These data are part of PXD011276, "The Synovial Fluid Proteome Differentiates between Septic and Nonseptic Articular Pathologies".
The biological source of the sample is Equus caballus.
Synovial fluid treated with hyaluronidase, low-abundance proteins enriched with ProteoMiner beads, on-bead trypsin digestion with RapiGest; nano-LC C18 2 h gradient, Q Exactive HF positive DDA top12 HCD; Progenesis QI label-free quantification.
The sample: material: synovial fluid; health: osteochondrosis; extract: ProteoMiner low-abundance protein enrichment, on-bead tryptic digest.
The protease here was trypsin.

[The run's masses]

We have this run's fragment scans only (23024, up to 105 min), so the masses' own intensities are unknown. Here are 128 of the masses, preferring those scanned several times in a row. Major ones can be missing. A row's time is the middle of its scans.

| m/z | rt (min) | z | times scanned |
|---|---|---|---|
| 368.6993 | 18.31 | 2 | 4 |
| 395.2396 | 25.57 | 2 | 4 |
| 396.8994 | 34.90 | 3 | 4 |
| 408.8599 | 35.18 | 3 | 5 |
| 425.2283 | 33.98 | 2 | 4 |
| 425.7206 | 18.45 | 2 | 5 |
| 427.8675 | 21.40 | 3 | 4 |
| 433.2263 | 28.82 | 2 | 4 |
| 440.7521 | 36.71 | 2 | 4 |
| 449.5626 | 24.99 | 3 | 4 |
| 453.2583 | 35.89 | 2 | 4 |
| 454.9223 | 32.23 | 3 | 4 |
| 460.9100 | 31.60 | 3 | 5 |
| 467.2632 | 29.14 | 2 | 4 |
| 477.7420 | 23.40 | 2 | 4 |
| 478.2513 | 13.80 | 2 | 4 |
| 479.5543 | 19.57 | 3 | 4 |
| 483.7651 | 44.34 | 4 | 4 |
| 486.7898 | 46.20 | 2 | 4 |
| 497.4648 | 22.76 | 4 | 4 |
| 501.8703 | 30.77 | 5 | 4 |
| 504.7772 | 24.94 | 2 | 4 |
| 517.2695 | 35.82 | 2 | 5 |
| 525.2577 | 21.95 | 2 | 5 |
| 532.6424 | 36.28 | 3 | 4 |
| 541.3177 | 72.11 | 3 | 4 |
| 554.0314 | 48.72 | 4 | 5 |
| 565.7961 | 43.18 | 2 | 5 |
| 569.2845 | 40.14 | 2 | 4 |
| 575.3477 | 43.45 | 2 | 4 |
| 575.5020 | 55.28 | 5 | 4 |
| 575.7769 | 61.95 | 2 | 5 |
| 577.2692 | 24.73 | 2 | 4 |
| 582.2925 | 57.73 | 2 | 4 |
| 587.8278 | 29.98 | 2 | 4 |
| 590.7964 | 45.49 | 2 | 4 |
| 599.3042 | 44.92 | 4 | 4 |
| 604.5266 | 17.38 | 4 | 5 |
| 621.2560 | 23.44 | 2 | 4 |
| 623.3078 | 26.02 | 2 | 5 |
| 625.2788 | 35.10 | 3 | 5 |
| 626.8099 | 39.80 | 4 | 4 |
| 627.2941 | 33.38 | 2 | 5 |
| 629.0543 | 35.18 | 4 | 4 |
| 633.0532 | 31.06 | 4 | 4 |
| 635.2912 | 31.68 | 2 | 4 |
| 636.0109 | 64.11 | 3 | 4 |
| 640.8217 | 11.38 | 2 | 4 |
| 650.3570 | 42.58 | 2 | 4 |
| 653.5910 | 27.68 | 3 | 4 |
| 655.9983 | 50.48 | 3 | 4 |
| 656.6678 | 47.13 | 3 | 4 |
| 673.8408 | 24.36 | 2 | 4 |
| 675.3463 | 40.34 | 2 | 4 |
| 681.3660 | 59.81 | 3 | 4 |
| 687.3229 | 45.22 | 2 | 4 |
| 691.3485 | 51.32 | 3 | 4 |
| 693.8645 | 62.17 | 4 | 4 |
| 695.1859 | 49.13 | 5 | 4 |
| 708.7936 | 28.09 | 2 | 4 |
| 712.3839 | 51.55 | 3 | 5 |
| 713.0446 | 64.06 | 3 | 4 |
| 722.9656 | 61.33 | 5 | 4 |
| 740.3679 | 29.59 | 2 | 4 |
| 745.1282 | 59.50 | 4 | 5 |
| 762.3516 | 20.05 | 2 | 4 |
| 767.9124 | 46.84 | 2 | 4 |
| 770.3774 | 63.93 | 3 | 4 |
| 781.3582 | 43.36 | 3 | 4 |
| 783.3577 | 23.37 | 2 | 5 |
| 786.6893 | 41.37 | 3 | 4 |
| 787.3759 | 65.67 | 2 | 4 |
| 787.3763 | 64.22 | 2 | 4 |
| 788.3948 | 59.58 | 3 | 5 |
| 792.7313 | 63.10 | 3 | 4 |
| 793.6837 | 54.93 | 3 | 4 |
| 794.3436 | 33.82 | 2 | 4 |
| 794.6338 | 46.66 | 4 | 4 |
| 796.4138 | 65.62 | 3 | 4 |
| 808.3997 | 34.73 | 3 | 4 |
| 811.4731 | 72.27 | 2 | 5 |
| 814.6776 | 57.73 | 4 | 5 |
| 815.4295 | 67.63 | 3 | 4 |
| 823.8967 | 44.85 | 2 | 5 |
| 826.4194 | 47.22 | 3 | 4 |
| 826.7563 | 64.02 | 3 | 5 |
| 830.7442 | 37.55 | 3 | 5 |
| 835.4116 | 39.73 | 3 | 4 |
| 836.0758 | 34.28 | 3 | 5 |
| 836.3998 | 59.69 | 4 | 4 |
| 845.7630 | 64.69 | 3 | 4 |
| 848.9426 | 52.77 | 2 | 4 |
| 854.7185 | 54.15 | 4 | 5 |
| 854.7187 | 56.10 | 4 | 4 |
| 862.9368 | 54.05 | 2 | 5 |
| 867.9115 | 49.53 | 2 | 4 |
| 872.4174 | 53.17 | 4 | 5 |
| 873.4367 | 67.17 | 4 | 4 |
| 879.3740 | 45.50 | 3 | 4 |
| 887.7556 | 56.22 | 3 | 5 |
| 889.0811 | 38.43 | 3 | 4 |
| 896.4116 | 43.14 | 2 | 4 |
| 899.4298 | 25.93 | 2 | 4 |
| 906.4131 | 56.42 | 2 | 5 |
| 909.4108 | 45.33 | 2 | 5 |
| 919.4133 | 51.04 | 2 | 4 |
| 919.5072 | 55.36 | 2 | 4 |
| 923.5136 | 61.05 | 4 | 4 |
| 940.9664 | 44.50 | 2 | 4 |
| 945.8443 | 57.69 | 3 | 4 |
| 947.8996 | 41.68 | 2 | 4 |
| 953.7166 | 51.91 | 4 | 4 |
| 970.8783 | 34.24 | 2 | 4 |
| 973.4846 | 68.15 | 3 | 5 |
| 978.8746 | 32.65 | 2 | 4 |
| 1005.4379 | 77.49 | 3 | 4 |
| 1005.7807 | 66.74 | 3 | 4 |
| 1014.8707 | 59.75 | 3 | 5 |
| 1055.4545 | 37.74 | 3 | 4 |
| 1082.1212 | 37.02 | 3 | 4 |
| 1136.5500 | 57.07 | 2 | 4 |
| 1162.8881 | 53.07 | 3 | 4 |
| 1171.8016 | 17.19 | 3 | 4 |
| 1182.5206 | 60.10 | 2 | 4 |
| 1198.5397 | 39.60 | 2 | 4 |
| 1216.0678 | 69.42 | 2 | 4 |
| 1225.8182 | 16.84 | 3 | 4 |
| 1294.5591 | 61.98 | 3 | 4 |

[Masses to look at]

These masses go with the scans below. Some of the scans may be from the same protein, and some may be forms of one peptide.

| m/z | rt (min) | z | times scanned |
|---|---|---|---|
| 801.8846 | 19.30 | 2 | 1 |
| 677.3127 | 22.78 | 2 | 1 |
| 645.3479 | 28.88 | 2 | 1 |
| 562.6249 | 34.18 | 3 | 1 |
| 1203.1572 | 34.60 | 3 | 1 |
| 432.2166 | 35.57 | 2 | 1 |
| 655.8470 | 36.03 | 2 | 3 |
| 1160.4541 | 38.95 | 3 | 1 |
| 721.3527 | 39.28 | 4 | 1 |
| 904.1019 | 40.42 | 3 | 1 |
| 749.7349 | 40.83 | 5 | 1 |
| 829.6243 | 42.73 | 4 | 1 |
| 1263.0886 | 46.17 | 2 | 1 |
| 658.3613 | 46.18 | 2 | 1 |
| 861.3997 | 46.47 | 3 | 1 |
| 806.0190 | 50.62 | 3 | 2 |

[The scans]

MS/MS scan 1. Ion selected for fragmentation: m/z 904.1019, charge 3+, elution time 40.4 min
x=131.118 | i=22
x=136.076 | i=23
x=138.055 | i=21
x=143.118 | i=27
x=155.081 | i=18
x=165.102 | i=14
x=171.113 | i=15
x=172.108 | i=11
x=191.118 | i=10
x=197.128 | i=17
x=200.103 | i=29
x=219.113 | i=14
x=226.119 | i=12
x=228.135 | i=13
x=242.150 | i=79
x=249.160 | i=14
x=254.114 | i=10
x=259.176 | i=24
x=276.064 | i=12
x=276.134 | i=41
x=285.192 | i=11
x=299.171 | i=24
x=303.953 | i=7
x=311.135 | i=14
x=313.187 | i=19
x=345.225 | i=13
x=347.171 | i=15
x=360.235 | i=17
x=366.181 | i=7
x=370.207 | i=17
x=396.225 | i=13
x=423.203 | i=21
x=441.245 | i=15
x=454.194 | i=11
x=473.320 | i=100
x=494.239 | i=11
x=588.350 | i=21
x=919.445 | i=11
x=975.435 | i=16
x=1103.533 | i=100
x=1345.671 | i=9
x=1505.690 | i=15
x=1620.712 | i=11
Labelled peaks:
360.235: y3
473.320: y4
588.350: y5
919.445: y8
1103.533: y10
1345.671: y12
1505.690: y13
1620.712: y14
242.150: b3
370.207: b4
441.245: b5
172.108: y3-NH3++
143.118: internal GL-CO
171.113: internal GL
191.118: internal AF-CO
200.103: internal QA
219.113: internal AF
228.135: internal QV
276.064: internal DC(cam)
276.134: internal FQ
299.171: internal GLQ
313.187: internal LQA
347.171: internal QAF
366.181: internal AFF
423.203: internal FFQ
494.239: internal QAFF
First choice: AGLQAFFQVQDC(cam)NKPSSEDDIRGK, 90%
Source protein: Ceruloplasmin (CP, F6PQ46)

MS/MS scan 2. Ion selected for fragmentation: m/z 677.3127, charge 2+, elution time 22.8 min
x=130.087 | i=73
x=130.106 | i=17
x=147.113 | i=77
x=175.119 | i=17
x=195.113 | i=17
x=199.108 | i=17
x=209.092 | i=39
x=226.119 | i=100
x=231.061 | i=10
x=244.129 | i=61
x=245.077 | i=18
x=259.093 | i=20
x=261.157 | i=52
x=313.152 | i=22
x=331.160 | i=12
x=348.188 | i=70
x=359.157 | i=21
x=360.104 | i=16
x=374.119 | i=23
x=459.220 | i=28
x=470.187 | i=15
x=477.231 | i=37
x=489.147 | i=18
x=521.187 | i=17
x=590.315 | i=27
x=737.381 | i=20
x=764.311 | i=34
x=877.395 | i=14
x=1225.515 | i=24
Labelled peaks:
147.113: y1
261.157: y2
348.188: y3
477.231: y4
590.315: y5
737.381: y6
1225.515: y10
244.129: b2
359.157: b3
764.311: b6
877.395: b7
130.087: y1-NH3
459.220: y4-H2O
226.119: b2-H2O
470.187: b4-H2O
331.160: a3
231.061: internal DD
245.077: internal DE
259.093: internal EE
360.104: internal DDE
374.119: internal DEE
489.147: internal DDEE
521.187: internal DEEF
First choice: KDDEEFIESNK, 99%
Source protein: Ceruloplasmin (CP, F6PQ46)

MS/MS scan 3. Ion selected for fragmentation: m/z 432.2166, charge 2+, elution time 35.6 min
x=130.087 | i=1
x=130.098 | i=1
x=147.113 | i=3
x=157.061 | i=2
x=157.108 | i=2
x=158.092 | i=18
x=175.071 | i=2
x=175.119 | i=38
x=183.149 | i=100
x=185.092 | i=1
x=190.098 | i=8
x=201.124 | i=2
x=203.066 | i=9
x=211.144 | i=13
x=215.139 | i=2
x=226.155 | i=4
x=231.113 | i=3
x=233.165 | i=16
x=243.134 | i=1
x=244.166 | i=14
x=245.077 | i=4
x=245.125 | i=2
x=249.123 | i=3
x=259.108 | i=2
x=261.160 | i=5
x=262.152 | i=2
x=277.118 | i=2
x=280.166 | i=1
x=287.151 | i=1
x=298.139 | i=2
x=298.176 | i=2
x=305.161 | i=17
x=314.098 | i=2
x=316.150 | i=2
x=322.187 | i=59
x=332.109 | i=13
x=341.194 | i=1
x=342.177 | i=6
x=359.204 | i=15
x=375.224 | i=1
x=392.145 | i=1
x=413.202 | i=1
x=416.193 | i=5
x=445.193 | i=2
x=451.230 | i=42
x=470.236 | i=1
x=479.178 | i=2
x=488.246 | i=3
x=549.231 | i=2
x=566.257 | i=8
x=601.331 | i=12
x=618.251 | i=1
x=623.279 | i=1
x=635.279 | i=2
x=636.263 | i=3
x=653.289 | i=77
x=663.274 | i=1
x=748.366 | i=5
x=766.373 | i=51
Labelled peaks:
175.119: y1
322.187: y2
451.230: y3
566.257: y4
653.289: y5
766.373: y6
211.144: b2
298.176: b3
413.202: b4
157.108: y1-H2O
158.092: y1-NH3
305.161: y2-NH3
549.231: y4-NH3
635.279: y5-H2O
636.263: y5-NH3
748.366: y6-H2O
280.166: b3-H2O
183.149: a2
175.071: internal SD-CO
201.124: internal LS
203.066: internal SD
245.077: internal DE
249.123: internal EF-CO
259.108: internal EF-H2O
277.118: internal EF
298.139: internal LSD-H2O
314.098: internal SDE-H2O
316.150: internal LSD
332.109: internal SDE
392.145: internal DEF
445.193: internal LSDE
479.178: internal SDEF
First choice: PLSDEFR, 99%
Source protein: Apolipoprotein A-I (APOA1, A0A3Q2KK07)

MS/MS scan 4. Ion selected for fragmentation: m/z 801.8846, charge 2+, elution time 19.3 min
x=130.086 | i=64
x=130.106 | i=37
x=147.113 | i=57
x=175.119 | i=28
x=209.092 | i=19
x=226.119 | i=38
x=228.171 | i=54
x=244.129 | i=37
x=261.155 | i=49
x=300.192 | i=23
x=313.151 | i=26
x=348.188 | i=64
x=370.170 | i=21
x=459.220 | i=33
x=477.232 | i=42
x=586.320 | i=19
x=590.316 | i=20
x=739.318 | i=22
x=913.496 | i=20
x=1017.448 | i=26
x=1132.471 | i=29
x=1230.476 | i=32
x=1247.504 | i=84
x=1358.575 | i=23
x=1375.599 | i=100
Relative to scan 2, this peptide measures about 249.14 Da heavier. Shared peaks include that scan's y1, y2, y3, y4 and y5.
Labelled peaks:
147.113: y1
261.155: y2
348.188: y3
477.232: y4
590.316: y5
1017.448: y8
1132.471: y9
1247.504: y10
1375.599: y11
228.171: b2
586.320: b5
130.086: y1-NH3
244.129: y2-NH3
459.220: y4-H2O
1230.476: y10-NH3
1358.575: y11-NH3
First choice: VKKDDEEFIESNK with a sodium ion in place of a proton (+21.982 Da); the site is not settled, 90%
Source protein: Ceruloplasmin (CP, F6PQ46)

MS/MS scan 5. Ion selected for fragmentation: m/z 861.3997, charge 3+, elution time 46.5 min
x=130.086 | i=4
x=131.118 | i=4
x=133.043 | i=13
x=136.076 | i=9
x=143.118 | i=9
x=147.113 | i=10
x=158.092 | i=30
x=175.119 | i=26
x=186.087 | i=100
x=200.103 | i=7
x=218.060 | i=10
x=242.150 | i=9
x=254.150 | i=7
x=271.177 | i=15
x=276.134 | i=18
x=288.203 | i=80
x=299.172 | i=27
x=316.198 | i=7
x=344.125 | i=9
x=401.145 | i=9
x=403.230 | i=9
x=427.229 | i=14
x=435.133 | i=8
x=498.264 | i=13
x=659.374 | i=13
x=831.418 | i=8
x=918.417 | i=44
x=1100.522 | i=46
Labelled peaks:
175.119: y1
288.203: y2
403.230: y3
918.417: y8
186.087: b2
299.172: b3
427.229: b4
498.264: b5
158.092: a2
271.177: a3
200.103: internal QA
242.150: internal LQ
276.134: internal FQ
133.043: immonium C(cam)
First choice: (cam)-AGLQAFFQVQDC(cam)NKPSSEDDIR, 40%; or anything else, 60%
Source protein: Ceruloplasmin (CP, F6PQ46), if the peptide is right

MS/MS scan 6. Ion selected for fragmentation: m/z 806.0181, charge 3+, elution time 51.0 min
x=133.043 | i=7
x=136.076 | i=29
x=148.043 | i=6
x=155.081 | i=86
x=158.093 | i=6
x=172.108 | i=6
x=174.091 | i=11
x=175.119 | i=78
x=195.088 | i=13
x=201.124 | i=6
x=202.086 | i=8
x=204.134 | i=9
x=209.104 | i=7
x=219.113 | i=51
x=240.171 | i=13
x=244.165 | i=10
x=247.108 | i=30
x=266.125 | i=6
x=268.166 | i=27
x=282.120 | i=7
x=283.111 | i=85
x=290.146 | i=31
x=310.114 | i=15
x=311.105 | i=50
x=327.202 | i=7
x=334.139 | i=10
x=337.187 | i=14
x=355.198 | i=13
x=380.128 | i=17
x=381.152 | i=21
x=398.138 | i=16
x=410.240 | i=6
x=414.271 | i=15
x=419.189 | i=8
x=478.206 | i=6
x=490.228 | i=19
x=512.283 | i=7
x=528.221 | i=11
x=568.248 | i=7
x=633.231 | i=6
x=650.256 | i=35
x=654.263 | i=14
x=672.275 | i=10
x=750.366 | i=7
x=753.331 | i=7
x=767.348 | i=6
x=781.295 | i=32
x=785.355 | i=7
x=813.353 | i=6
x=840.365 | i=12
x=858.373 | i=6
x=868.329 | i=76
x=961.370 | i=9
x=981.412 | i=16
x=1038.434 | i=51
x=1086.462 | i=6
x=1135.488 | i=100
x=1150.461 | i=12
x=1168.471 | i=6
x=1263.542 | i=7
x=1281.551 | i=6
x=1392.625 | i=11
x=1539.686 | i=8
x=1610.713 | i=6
Labelled peaks:
175.119: y1
290.146: y2
419.189: y3
490.228: y4
650.256: y5
781.295: y6
868.329: y7
981.412: y8
1038.434: y9
1135.488: y10
568.248: y10++
1392.625: y13
1539.686: y14
311.105: b2
398.138: b3
1168.471: b11
1281.551: b12
158.093: y1-NH3
633.231: y5-NH3
247.108: b2-CH4SO
334.139: b3-CH4SO
380.128: b3-H2O
813.353: b8-CH4SO
1150.461: b11-H2O
1263.542: b12-H2O
283.111: a2
155.081: internal PG
195.088: internal GH
201.124: internal SL
209.104: internal HA
219.113: internal AF
266.125: internal GHA
268.166: internal LPG
310.114: internal N(deam)GH
355.198: internal GSLP
381.152: internal N(deam)GHA
133.043: immonium C(cam)
136.076: immonium Y
First choice: M(ox)YSVN(deam)GHAFGSLPGLSMC(cam)AEDR, 90%
Source protein: Ceruloplasmin (CP, F6PQ46)

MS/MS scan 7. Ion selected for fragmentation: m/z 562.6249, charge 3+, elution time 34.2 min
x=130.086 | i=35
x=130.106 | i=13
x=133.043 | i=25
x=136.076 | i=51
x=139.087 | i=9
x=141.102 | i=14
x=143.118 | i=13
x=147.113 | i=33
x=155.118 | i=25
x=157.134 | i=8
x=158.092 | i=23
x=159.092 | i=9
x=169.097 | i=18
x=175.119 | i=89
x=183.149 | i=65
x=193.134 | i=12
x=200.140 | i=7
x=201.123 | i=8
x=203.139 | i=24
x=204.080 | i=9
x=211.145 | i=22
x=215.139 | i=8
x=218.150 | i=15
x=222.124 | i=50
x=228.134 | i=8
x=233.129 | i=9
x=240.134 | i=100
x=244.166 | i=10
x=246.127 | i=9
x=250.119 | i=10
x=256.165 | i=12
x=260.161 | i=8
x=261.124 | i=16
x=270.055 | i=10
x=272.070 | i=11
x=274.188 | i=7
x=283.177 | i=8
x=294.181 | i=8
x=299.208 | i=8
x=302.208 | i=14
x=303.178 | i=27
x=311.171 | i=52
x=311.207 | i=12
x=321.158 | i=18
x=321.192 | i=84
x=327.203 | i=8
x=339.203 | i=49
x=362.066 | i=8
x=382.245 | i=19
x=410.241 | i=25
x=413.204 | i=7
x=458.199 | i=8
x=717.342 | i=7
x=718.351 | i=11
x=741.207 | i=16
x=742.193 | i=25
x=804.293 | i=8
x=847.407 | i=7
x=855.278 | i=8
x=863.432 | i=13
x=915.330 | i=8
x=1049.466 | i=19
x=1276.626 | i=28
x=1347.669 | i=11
Labelled peaks:
175.119: y1
303.178: y3
1276.626: y11
1347.669: y12
240.134: b2
339.203: b3
410.241: b4
158.092: y1-NH3
847.407: y7-NH3
1049.466: y9-NH3
222.124: b2-H2O
321.192: b3-H2O
311.207: a3
382.245: a4
141.102: internal AP-CO
169.097: internal AP
183.149: internal PL-CO
201.123: internal LS
211.145: internal PL
299.208: internal KVA
413.204: internal PLSD
First choice: (pyro)-QKVAPLSDEFREGAR, 90%
Source protein: Apolipoprotein A-I (APOA1, A0A3Q2KK07)

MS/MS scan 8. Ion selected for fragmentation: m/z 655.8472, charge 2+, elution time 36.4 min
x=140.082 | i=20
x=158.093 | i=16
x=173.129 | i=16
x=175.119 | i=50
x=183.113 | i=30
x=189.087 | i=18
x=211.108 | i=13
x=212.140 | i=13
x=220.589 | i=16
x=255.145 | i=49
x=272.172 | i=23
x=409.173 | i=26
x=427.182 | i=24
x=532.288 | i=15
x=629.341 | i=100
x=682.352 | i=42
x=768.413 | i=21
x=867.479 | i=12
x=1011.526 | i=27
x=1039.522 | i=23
Labelled peaks:
175.119: y1
272.172: y2
532.288: y4
629.341: y5
211.108: b2
427.182: b4
682.352: b6
1039.522: b9
158.093: y1-NH3
255.145: y2-NH3
768.413: y6-NH3
867.479: y7-NH3
409.173: b4-H2O
183.113: a2
1011.526: a9
First choice: (pyro)-QVDTVRPPYPR, 99%
Source protein: Vitronectin (VTN, F6V881)

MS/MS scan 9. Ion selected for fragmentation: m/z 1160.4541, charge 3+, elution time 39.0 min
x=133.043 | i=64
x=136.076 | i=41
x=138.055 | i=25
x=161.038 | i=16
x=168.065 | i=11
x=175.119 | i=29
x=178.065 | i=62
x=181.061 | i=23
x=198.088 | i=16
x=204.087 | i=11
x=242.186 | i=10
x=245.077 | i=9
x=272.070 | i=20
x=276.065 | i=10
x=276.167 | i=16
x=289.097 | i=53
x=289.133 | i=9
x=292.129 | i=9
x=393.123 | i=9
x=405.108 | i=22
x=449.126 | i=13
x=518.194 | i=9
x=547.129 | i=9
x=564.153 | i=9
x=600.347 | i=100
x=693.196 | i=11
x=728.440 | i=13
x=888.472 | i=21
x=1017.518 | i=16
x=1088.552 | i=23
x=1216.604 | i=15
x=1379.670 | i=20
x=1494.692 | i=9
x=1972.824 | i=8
Labelled peaks:
175.119: y1
276.167: y2
600.347: y5
728.440: y6
888.472: y7
1017.518: y8
1088.552: y9
1216.604: y10
1379.670: y11
1494.692: y12
1972.824: y16
289.097: b2
449.126: b3
564.153: b4
693.196: b5
272.070: b2-NH3
547.129: b4-NH3
133.043: a1
245.077: internal DE
276.065: internal C(cam)D
289.133: internal C(cam)K
292.129: internal YQ
405.108: internal C(cam)DE
518.194: internal C(cam)DEL
136.076: immonium Y
First choice: C(cam)QC(cam)DELC(cam)SYYQSC(cam)C(cam)ADYQAEC(cam)KPQVTR, 99%
Source protein: Vitronectin (VTN, F6V881)

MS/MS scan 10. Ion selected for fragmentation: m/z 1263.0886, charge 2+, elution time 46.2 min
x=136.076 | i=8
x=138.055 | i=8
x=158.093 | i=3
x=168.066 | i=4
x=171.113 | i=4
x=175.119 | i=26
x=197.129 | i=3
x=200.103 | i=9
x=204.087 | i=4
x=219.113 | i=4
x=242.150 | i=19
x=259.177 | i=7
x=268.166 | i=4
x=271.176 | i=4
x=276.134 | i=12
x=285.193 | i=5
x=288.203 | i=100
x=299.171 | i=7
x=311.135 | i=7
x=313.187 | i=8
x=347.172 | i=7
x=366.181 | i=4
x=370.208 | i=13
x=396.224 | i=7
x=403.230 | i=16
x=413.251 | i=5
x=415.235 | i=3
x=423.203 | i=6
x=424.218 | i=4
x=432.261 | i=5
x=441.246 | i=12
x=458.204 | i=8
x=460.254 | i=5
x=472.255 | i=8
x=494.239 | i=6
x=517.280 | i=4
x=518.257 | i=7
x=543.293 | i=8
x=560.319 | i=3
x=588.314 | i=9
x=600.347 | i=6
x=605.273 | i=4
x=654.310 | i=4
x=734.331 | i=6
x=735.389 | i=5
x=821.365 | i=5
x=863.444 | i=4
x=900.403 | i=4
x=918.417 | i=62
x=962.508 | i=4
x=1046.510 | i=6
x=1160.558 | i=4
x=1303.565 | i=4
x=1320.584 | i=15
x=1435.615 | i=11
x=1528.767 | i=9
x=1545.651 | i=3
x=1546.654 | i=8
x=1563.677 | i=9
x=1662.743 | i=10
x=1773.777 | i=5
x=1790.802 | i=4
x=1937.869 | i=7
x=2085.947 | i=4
Compared with scan 1, this peptide measures about 185.12 Da lighter. Recurring here: scan 1's b3, b4 and b5. Moved by the same mass: scan 1's y3 to 175.119 (y1 here), y4 to 288.203 (y2 here), y5 to 403.230 (y3 here), y8 to 734.331 (y6 here), y10 to 918.417 (y8 here).
Labelled peaks:
175.119: y1
288.203: y2
403.230: y3
518.257: y4
734.331: y6
821.365: y7
918.417: y8
1046.510: y9
1160.558: y10
1320.584: y11
1435.615: y12
1563.677: y13
1662.743: y14
1790.802: y15
1937.869: y16
242.150: b3
370.208: b4
441.246: b5
588.314: b6
735.389: b7
863.444: b8
962.508: b9
158.093: y1-NH3
271.176: y2-NH3
900.403: y8-H2O
1303.565: y11-NH3
1545.651: y13-H2O
1546.654: y13-NH3
1773.777: y15-NH3
424.218: b5-NH3
413.251: a5
560.319: a6
171.113: internal GL
200.103: internal QA
219.113: internal AF
276.134: internal FQ
299.171: internal GLQ
313.187: internal LQA
347.172: internal QAF
366.181: internal AFF
423.203: internal FFQ
460.254: internal LQAF
494.239: internal QAFF
First choice: AGLQAFFQVQDC(cam)NKPSSEDDIR, 99%
Source protein: Ceruloplasmin (CP, F6PQ46)

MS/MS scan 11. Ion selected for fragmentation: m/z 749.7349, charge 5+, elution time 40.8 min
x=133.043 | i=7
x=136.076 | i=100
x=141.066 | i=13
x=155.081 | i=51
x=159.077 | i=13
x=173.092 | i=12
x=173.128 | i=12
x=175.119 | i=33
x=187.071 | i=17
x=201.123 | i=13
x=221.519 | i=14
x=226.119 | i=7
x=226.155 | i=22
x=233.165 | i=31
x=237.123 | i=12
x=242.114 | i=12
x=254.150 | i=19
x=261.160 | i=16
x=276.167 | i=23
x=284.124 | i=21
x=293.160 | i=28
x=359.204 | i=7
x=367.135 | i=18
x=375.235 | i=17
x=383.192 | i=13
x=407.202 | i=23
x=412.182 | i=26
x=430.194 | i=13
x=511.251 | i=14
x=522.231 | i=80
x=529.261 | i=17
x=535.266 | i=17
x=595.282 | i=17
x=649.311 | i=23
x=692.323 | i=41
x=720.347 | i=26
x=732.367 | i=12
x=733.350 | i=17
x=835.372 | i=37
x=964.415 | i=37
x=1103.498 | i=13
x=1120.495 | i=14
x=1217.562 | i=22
Labelled peaks:
175.119: y1
276.167: y2
375.235: y3
535.266: y4
649.311: y5
720.347: y6
835.372: y7
964.415: y8
1120.495: y10
1217.562: y11
187.071: b2
430.194: b4
529.261: b5
692.323: b6
1103.498: b10
412.182: b4-H2O
511.251: b5-H2O
159.077: a2
155.081: internal PG
173.128: internal VT-CO
201.123: internal VT
242.114: internal SPG
254.150: internal PGV
284.124: internal PGE
383.192: internal PGVE
133.043: immonium C(cam)
136.076: immonium Y
First choice: ADDKVYPGEQYTYVMHASQEQSPGVEDANC(cam)VTR, 90%
Source protein: Ceruloplasmin (CP, F6PQ46)

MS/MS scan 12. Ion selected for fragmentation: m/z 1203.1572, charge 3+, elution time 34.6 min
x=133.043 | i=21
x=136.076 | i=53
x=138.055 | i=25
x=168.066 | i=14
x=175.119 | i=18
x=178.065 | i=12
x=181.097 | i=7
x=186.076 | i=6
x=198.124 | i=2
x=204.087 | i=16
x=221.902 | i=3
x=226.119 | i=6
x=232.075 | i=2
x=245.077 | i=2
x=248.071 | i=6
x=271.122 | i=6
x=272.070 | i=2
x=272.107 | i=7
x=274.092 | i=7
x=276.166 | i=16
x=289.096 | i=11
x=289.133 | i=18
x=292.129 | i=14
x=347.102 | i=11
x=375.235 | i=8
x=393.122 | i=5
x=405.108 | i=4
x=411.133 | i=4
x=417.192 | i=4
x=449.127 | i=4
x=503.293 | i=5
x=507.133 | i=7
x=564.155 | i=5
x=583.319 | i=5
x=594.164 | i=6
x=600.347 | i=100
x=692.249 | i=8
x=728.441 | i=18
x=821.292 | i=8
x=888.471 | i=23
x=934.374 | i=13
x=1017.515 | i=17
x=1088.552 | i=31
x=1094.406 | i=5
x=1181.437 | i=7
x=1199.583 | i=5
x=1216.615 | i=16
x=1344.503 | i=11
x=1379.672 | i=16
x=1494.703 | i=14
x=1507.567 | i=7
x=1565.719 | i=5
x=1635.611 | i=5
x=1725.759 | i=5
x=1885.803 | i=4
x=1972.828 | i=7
Compared with scan 9, this peptide measures about 128.11 Da heavier. Recurring here: scan 9's y6, y7, y8, y9, y10, y11, y12 and y16. Shifted by that mass: scan 9's b4 to 692.249 (b5 here), b5 to 821.292 (b6 here).
Labelled peaks:
175.119: y1
276.166: y2
375.235: y3
503.293: y4
600.347: y5
728.441: y6
888.471: y7
1017.515: y8
1088.552: y9
1216.615: y10
1379.672: y11
1494.703: y12
1725.759: y14
1885.803: y15
1972.828: y16
289.133: b2
417.192: b3
692.249: b5
821.292: b6
934.374: b7
1094.406: b8
1181.437: b9
1344.503: b10
1507.567: b11
1635.611: b12
583.319: y5-NH3
1199.583: y10-NH3
271.122: b2-H2O
272.107: b2-NH3
198.124: internal PQ-CO
226.119: internal PQ
232.075: internal C(cam)A
245.077: internal DE
248.071: internal C(cam)S
289.096: internal C(cam)Q
292.129: internal YQ
347.102: internal C(cam)AD
393.122: internal C(cam)SY-H2O
405.108: internal C(cam)DE
411.133: internal C(cam)SY
449.127: internal C(cam)QC(cam)
507.133: internal C(cam)C(cam)AD
564.155: internal C(cam)QC(cam)D
133.043: immonium C(cam)
136.076: immonium Y
First choice: KC(cam)QC(cam)DELC(cam)SYYQSC(cam)C(cam)ADYQAEC(cam)KPQVTR, 99%
Source protein: Vitronectin (VTN, F6V881)

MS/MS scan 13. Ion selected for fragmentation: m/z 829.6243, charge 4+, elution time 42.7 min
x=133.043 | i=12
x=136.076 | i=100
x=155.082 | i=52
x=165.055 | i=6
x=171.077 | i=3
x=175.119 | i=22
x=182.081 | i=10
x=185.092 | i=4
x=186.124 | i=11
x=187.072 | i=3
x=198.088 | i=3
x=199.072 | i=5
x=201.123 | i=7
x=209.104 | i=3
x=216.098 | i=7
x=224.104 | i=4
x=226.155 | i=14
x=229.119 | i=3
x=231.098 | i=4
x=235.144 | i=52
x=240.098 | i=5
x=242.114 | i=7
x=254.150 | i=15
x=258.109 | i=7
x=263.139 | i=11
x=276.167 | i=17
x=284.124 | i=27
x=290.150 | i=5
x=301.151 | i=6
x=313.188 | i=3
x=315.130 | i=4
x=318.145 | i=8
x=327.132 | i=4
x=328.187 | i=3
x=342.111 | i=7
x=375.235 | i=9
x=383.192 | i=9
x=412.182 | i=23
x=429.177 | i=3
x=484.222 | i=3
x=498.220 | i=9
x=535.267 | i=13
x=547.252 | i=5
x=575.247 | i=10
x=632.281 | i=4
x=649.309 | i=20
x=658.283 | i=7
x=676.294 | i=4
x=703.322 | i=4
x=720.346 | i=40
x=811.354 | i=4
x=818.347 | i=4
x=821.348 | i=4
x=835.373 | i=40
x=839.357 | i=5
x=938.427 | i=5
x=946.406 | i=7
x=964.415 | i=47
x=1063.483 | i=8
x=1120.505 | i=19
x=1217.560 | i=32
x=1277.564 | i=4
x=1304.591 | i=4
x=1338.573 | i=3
Against scan 11, this peptide measures about 429.17 Da lighter. Recurring here: that scan's y3, y4, y5, y6, y7, y8, y10 and y11.
Labelled peaks:
175.119: y1
276.167: y2
375.235: y3
535.267: y4
649.309: y5
720.346: y6
835.373: y7
964.415: y8
1063.483: y9
1120.505: y10
1217.560: y11
1304.591: y12
263.139: b2
938.427: b8
632.281: y5-NH3
703.322: y6-NH3
818.347: y7-NH3
946.406: y8-H2O
235.144: a2
155.082: internal PG
185.092: internal SP
187.072: internal GE
198.088: internal SQ-H2O
201.123: internal VT
209.104: internal HA
216.098: internal SQ
224.104: internal SPG-H2O
229.119: internal VE
240.098: internal EQ-H2O
242.114: internal SPG
254.150: internal PGV
258.109: internal EQ
284.124: internal PGE
315.130: internal GEQ
318.145: internal YPG
383.192: internal PGVE
412.182: internal PGEQ
498.220: internal PGVED
575.247: internal PGEQY
676.294: internal PGEQYT
133.043: immonium C(cam)
136.076: immonium Y
First choice: VYPGEQYTYVMHASQEQSPGVEDANC(cam)VTR, 99%
Source protein: Ceruloplasmin (CP, F6PQ46)

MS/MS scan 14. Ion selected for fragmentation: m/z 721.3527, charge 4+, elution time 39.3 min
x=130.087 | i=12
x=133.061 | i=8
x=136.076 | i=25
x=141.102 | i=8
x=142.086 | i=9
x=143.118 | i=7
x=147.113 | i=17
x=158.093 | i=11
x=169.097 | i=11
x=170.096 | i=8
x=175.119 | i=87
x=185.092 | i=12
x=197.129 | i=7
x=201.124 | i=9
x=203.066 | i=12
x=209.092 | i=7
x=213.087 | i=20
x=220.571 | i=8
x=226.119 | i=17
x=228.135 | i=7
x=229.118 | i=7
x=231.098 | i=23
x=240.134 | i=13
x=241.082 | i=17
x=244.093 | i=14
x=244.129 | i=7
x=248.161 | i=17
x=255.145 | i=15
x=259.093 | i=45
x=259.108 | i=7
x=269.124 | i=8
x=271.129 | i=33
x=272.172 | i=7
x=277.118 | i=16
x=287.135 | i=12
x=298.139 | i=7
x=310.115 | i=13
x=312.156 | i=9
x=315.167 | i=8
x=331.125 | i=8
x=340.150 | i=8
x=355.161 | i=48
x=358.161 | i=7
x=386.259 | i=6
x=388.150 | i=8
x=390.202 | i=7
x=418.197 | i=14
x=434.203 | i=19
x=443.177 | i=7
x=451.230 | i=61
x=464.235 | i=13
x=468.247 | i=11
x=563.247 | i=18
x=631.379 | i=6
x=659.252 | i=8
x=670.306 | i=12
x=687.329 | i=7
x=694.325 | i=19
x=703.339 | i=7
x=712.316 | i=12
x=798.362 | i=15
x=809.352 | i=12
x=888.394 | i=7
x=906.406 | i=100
Labelled peaks: no ion series assigned
First choice: no reliable match

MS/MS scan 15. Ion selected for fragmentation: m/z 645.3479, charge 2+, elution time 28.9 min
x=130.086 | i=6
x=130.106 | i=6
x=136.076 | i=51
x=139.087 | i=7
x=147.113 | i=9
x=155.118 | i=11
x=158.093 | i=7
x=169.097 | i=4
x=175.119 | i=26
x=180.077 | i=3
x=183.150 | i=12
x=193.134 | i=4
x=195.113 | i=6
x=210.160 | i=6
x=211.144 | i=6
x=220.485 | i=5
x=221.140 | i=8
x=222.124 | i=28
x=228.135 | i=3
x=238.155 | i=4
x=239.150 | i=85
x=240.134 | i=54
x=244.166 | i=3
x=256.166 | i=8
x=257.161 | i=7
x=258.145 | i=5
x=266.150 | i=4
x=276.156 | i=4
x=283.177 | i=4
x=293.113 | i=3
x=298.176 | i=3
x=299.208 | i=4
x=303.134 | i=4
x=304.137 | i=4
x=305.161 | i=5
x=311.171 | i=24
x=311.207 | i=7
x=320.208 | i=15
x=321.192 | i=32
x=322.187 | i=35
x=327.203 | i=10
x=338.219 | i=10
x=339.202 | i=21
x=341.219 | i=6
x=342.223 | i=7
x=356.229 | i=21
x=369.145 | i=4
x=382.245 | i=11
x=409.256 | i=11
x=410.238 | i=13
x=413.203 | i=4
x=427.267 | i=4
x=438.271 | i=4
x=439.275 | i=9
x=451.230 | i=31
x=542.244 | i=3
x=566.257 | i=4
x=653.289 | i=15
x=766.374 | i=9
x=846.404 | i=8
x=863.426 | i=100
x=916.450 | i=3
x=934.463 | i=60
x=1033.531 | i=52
Against scan 3, the neutral mass is about 426.26 Da heavier. The peaks in common include scan 3's y1, y2, y3, y4, y5 and y6.
Labelled peaks:
175.119: y1
322.187: y2
451.230: y3
566.257: y4
653.289: y5
766.374: y6
863.426: y7
934.463: y8
1033.531: y9
257.161: b2
356.229: b3
427.267: b4
158.093: y1-NH3
305.161: y2-NH3
846.404: y7-NH3
916.450: y8-H2O
239.150: b2-H2O
240.134: b2-NH3
338.219: b3-H2O
339.202: b3-NH3
409.256: b4-H2O
410.238: b4-NH3
169.097: internal AP
183.150: internal PL-CO
211.144: internal PL
298.176: internal PLS
299.208: internal KVA
413.203: internal PLSD
542.244: internal PLSDE
First choice: QKVAPLSDEFR, 99%
Source protein: Apolipoprotein A-I (APOA1, A0A3Q2KK07)

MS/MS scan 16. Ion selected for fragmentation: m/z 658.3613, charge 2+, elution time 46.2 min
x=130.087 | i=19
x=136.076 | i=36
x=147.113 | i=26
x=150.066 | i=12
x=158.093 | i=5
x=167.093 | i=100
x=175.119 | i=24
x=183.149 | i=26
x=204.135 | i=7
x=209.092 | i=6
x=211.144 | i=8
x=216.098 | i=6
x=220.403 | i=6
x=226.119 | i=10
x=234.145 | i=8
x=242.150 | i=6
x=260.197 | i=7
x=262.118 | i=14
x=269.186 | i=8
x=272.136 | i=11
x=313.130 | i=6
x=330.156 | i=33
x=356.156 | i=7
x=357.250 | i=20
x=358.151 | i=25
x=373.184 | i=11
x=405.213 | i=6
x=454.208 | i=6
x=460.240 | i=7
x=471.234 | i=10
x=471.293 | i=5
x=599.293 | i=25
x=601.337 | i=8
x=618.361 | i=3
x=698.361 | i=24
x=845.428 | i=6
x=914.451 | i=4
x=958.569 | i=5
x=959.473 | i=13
Labelled peaks:
147.113: y1
260.197: y2
357.250: y3
471.293: y4
618.361: y5
958.569: y8
358.151: b2
471.234: b3
599.293: b4
698.361: b5
845.428: b6
959.473: b7
130.087: y1-NH3
601.337: y5-NH3
167.093: a1
330.156: a2
183.149: internal PI-CO
211.144: internal PI
242.150: internal LQ
262.118: internal FN
405.213: internal YLQ
136.076: immonium Y
First choice: (cam)-HYLQVFNPIK, 55%; or H(cam)YLQVFNPIK, 15%; or anything else, 30%
Localization is not certain.
Source protein: Ceruloplasmin (CP, F6PQ46), if the peptide is right

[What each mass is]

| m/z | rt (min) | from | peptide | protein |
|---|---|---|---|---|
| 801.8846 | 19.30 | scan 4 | VKKDDEEFIESNK and a sodium ion in place of a proton (+21.982 Da), position not fixed by the fragments | Ceruloplasmin (F6PQ46) |
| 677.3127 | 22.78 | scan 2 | KDDEEFIESNK | Ceruloplasmin (F6PQ46) |
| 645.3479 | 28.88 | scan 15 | QKVAPLSDEFR | APOA1 |
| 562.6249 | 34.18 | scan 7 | (pyro)-QKVAPLSDEFREGAR | APOA1 |
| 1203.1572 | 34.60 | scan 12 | KC(cam)QC(cam)DELC(cam)SYYQSC(cam)C(cam)ADYQAEC(cam)KPQVTR | VTN |
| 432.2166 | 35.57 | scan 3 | PLSDEFR | APOA1 |
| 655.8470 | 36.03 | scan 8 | (pyro)-QVDTVRPPYPR | VTN |
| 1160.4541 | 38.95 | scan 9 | C(cam)QC(cam)DELC(cam)SYYQSC(cam)C(cam)ADYQAEC(cam)KPQVTR | VTN |
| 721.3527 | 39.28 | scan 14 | no label | - |
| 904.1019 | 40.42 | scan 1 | AGLQAFFQVQDC(cam)NKPSSEDDIRGK | Ceruloplasmin (F6PQ46) |
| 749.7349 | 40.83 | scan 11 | ADDKVYPGEQYTYVMHASQEQSPGVEDANC(cam)VTR | Ceruloplasmin (F6PQ46) |
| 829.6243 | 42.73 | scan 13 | VYPGEQYTYVMHASQEQSPGVEDANC(cam)VTR | Ceruloplasmin (F6PQ46) |
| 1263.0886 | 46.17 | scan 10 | AGLQAFFQVQDC(cam)NKPSSEDDIR | Ceruloplasmin (F6PQ46) |
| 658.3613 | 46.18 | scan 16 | (cam)-HYLQVFNPIK (uncertain) | Ceruloplasmin (F6PQ46), if the peptide is right |
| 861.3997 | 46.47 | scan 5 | (cam)-AGLQAFFQVQDC(cam)NKPSSEDDIR (only a guess) | Ceruloplasmin (F6PQ46), if the peptide is right |
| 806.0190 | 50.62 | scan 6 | M(ox)YSVN(deam)GHAFGSLPGLSMC(cam)AEDR | Ceruloplasmin (F6PQ46) |

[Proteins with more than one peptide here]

- Scans 1, 2, 4, 6, 10, 11 and 13: 7 peptides of Ceruloplasmin (CP, F6PQ46). These scans cover residues 144-176, 258-279, 345-368 and 943-955 of its 1066 residues. Scans 5 and 16 may belong here too.
- Scans 3, 7 and 15: 3 peptides of Apolipoprotein A-I (APOA1, A0A3Q2KK07). These scans cover residues 118-132 of its 244 residues.
- Scans 8, 9 and 12: 3 peptides of Vitronectin (VTN, F6V881). These scans cover residues 37-64 and 460-470 of its 485 residues.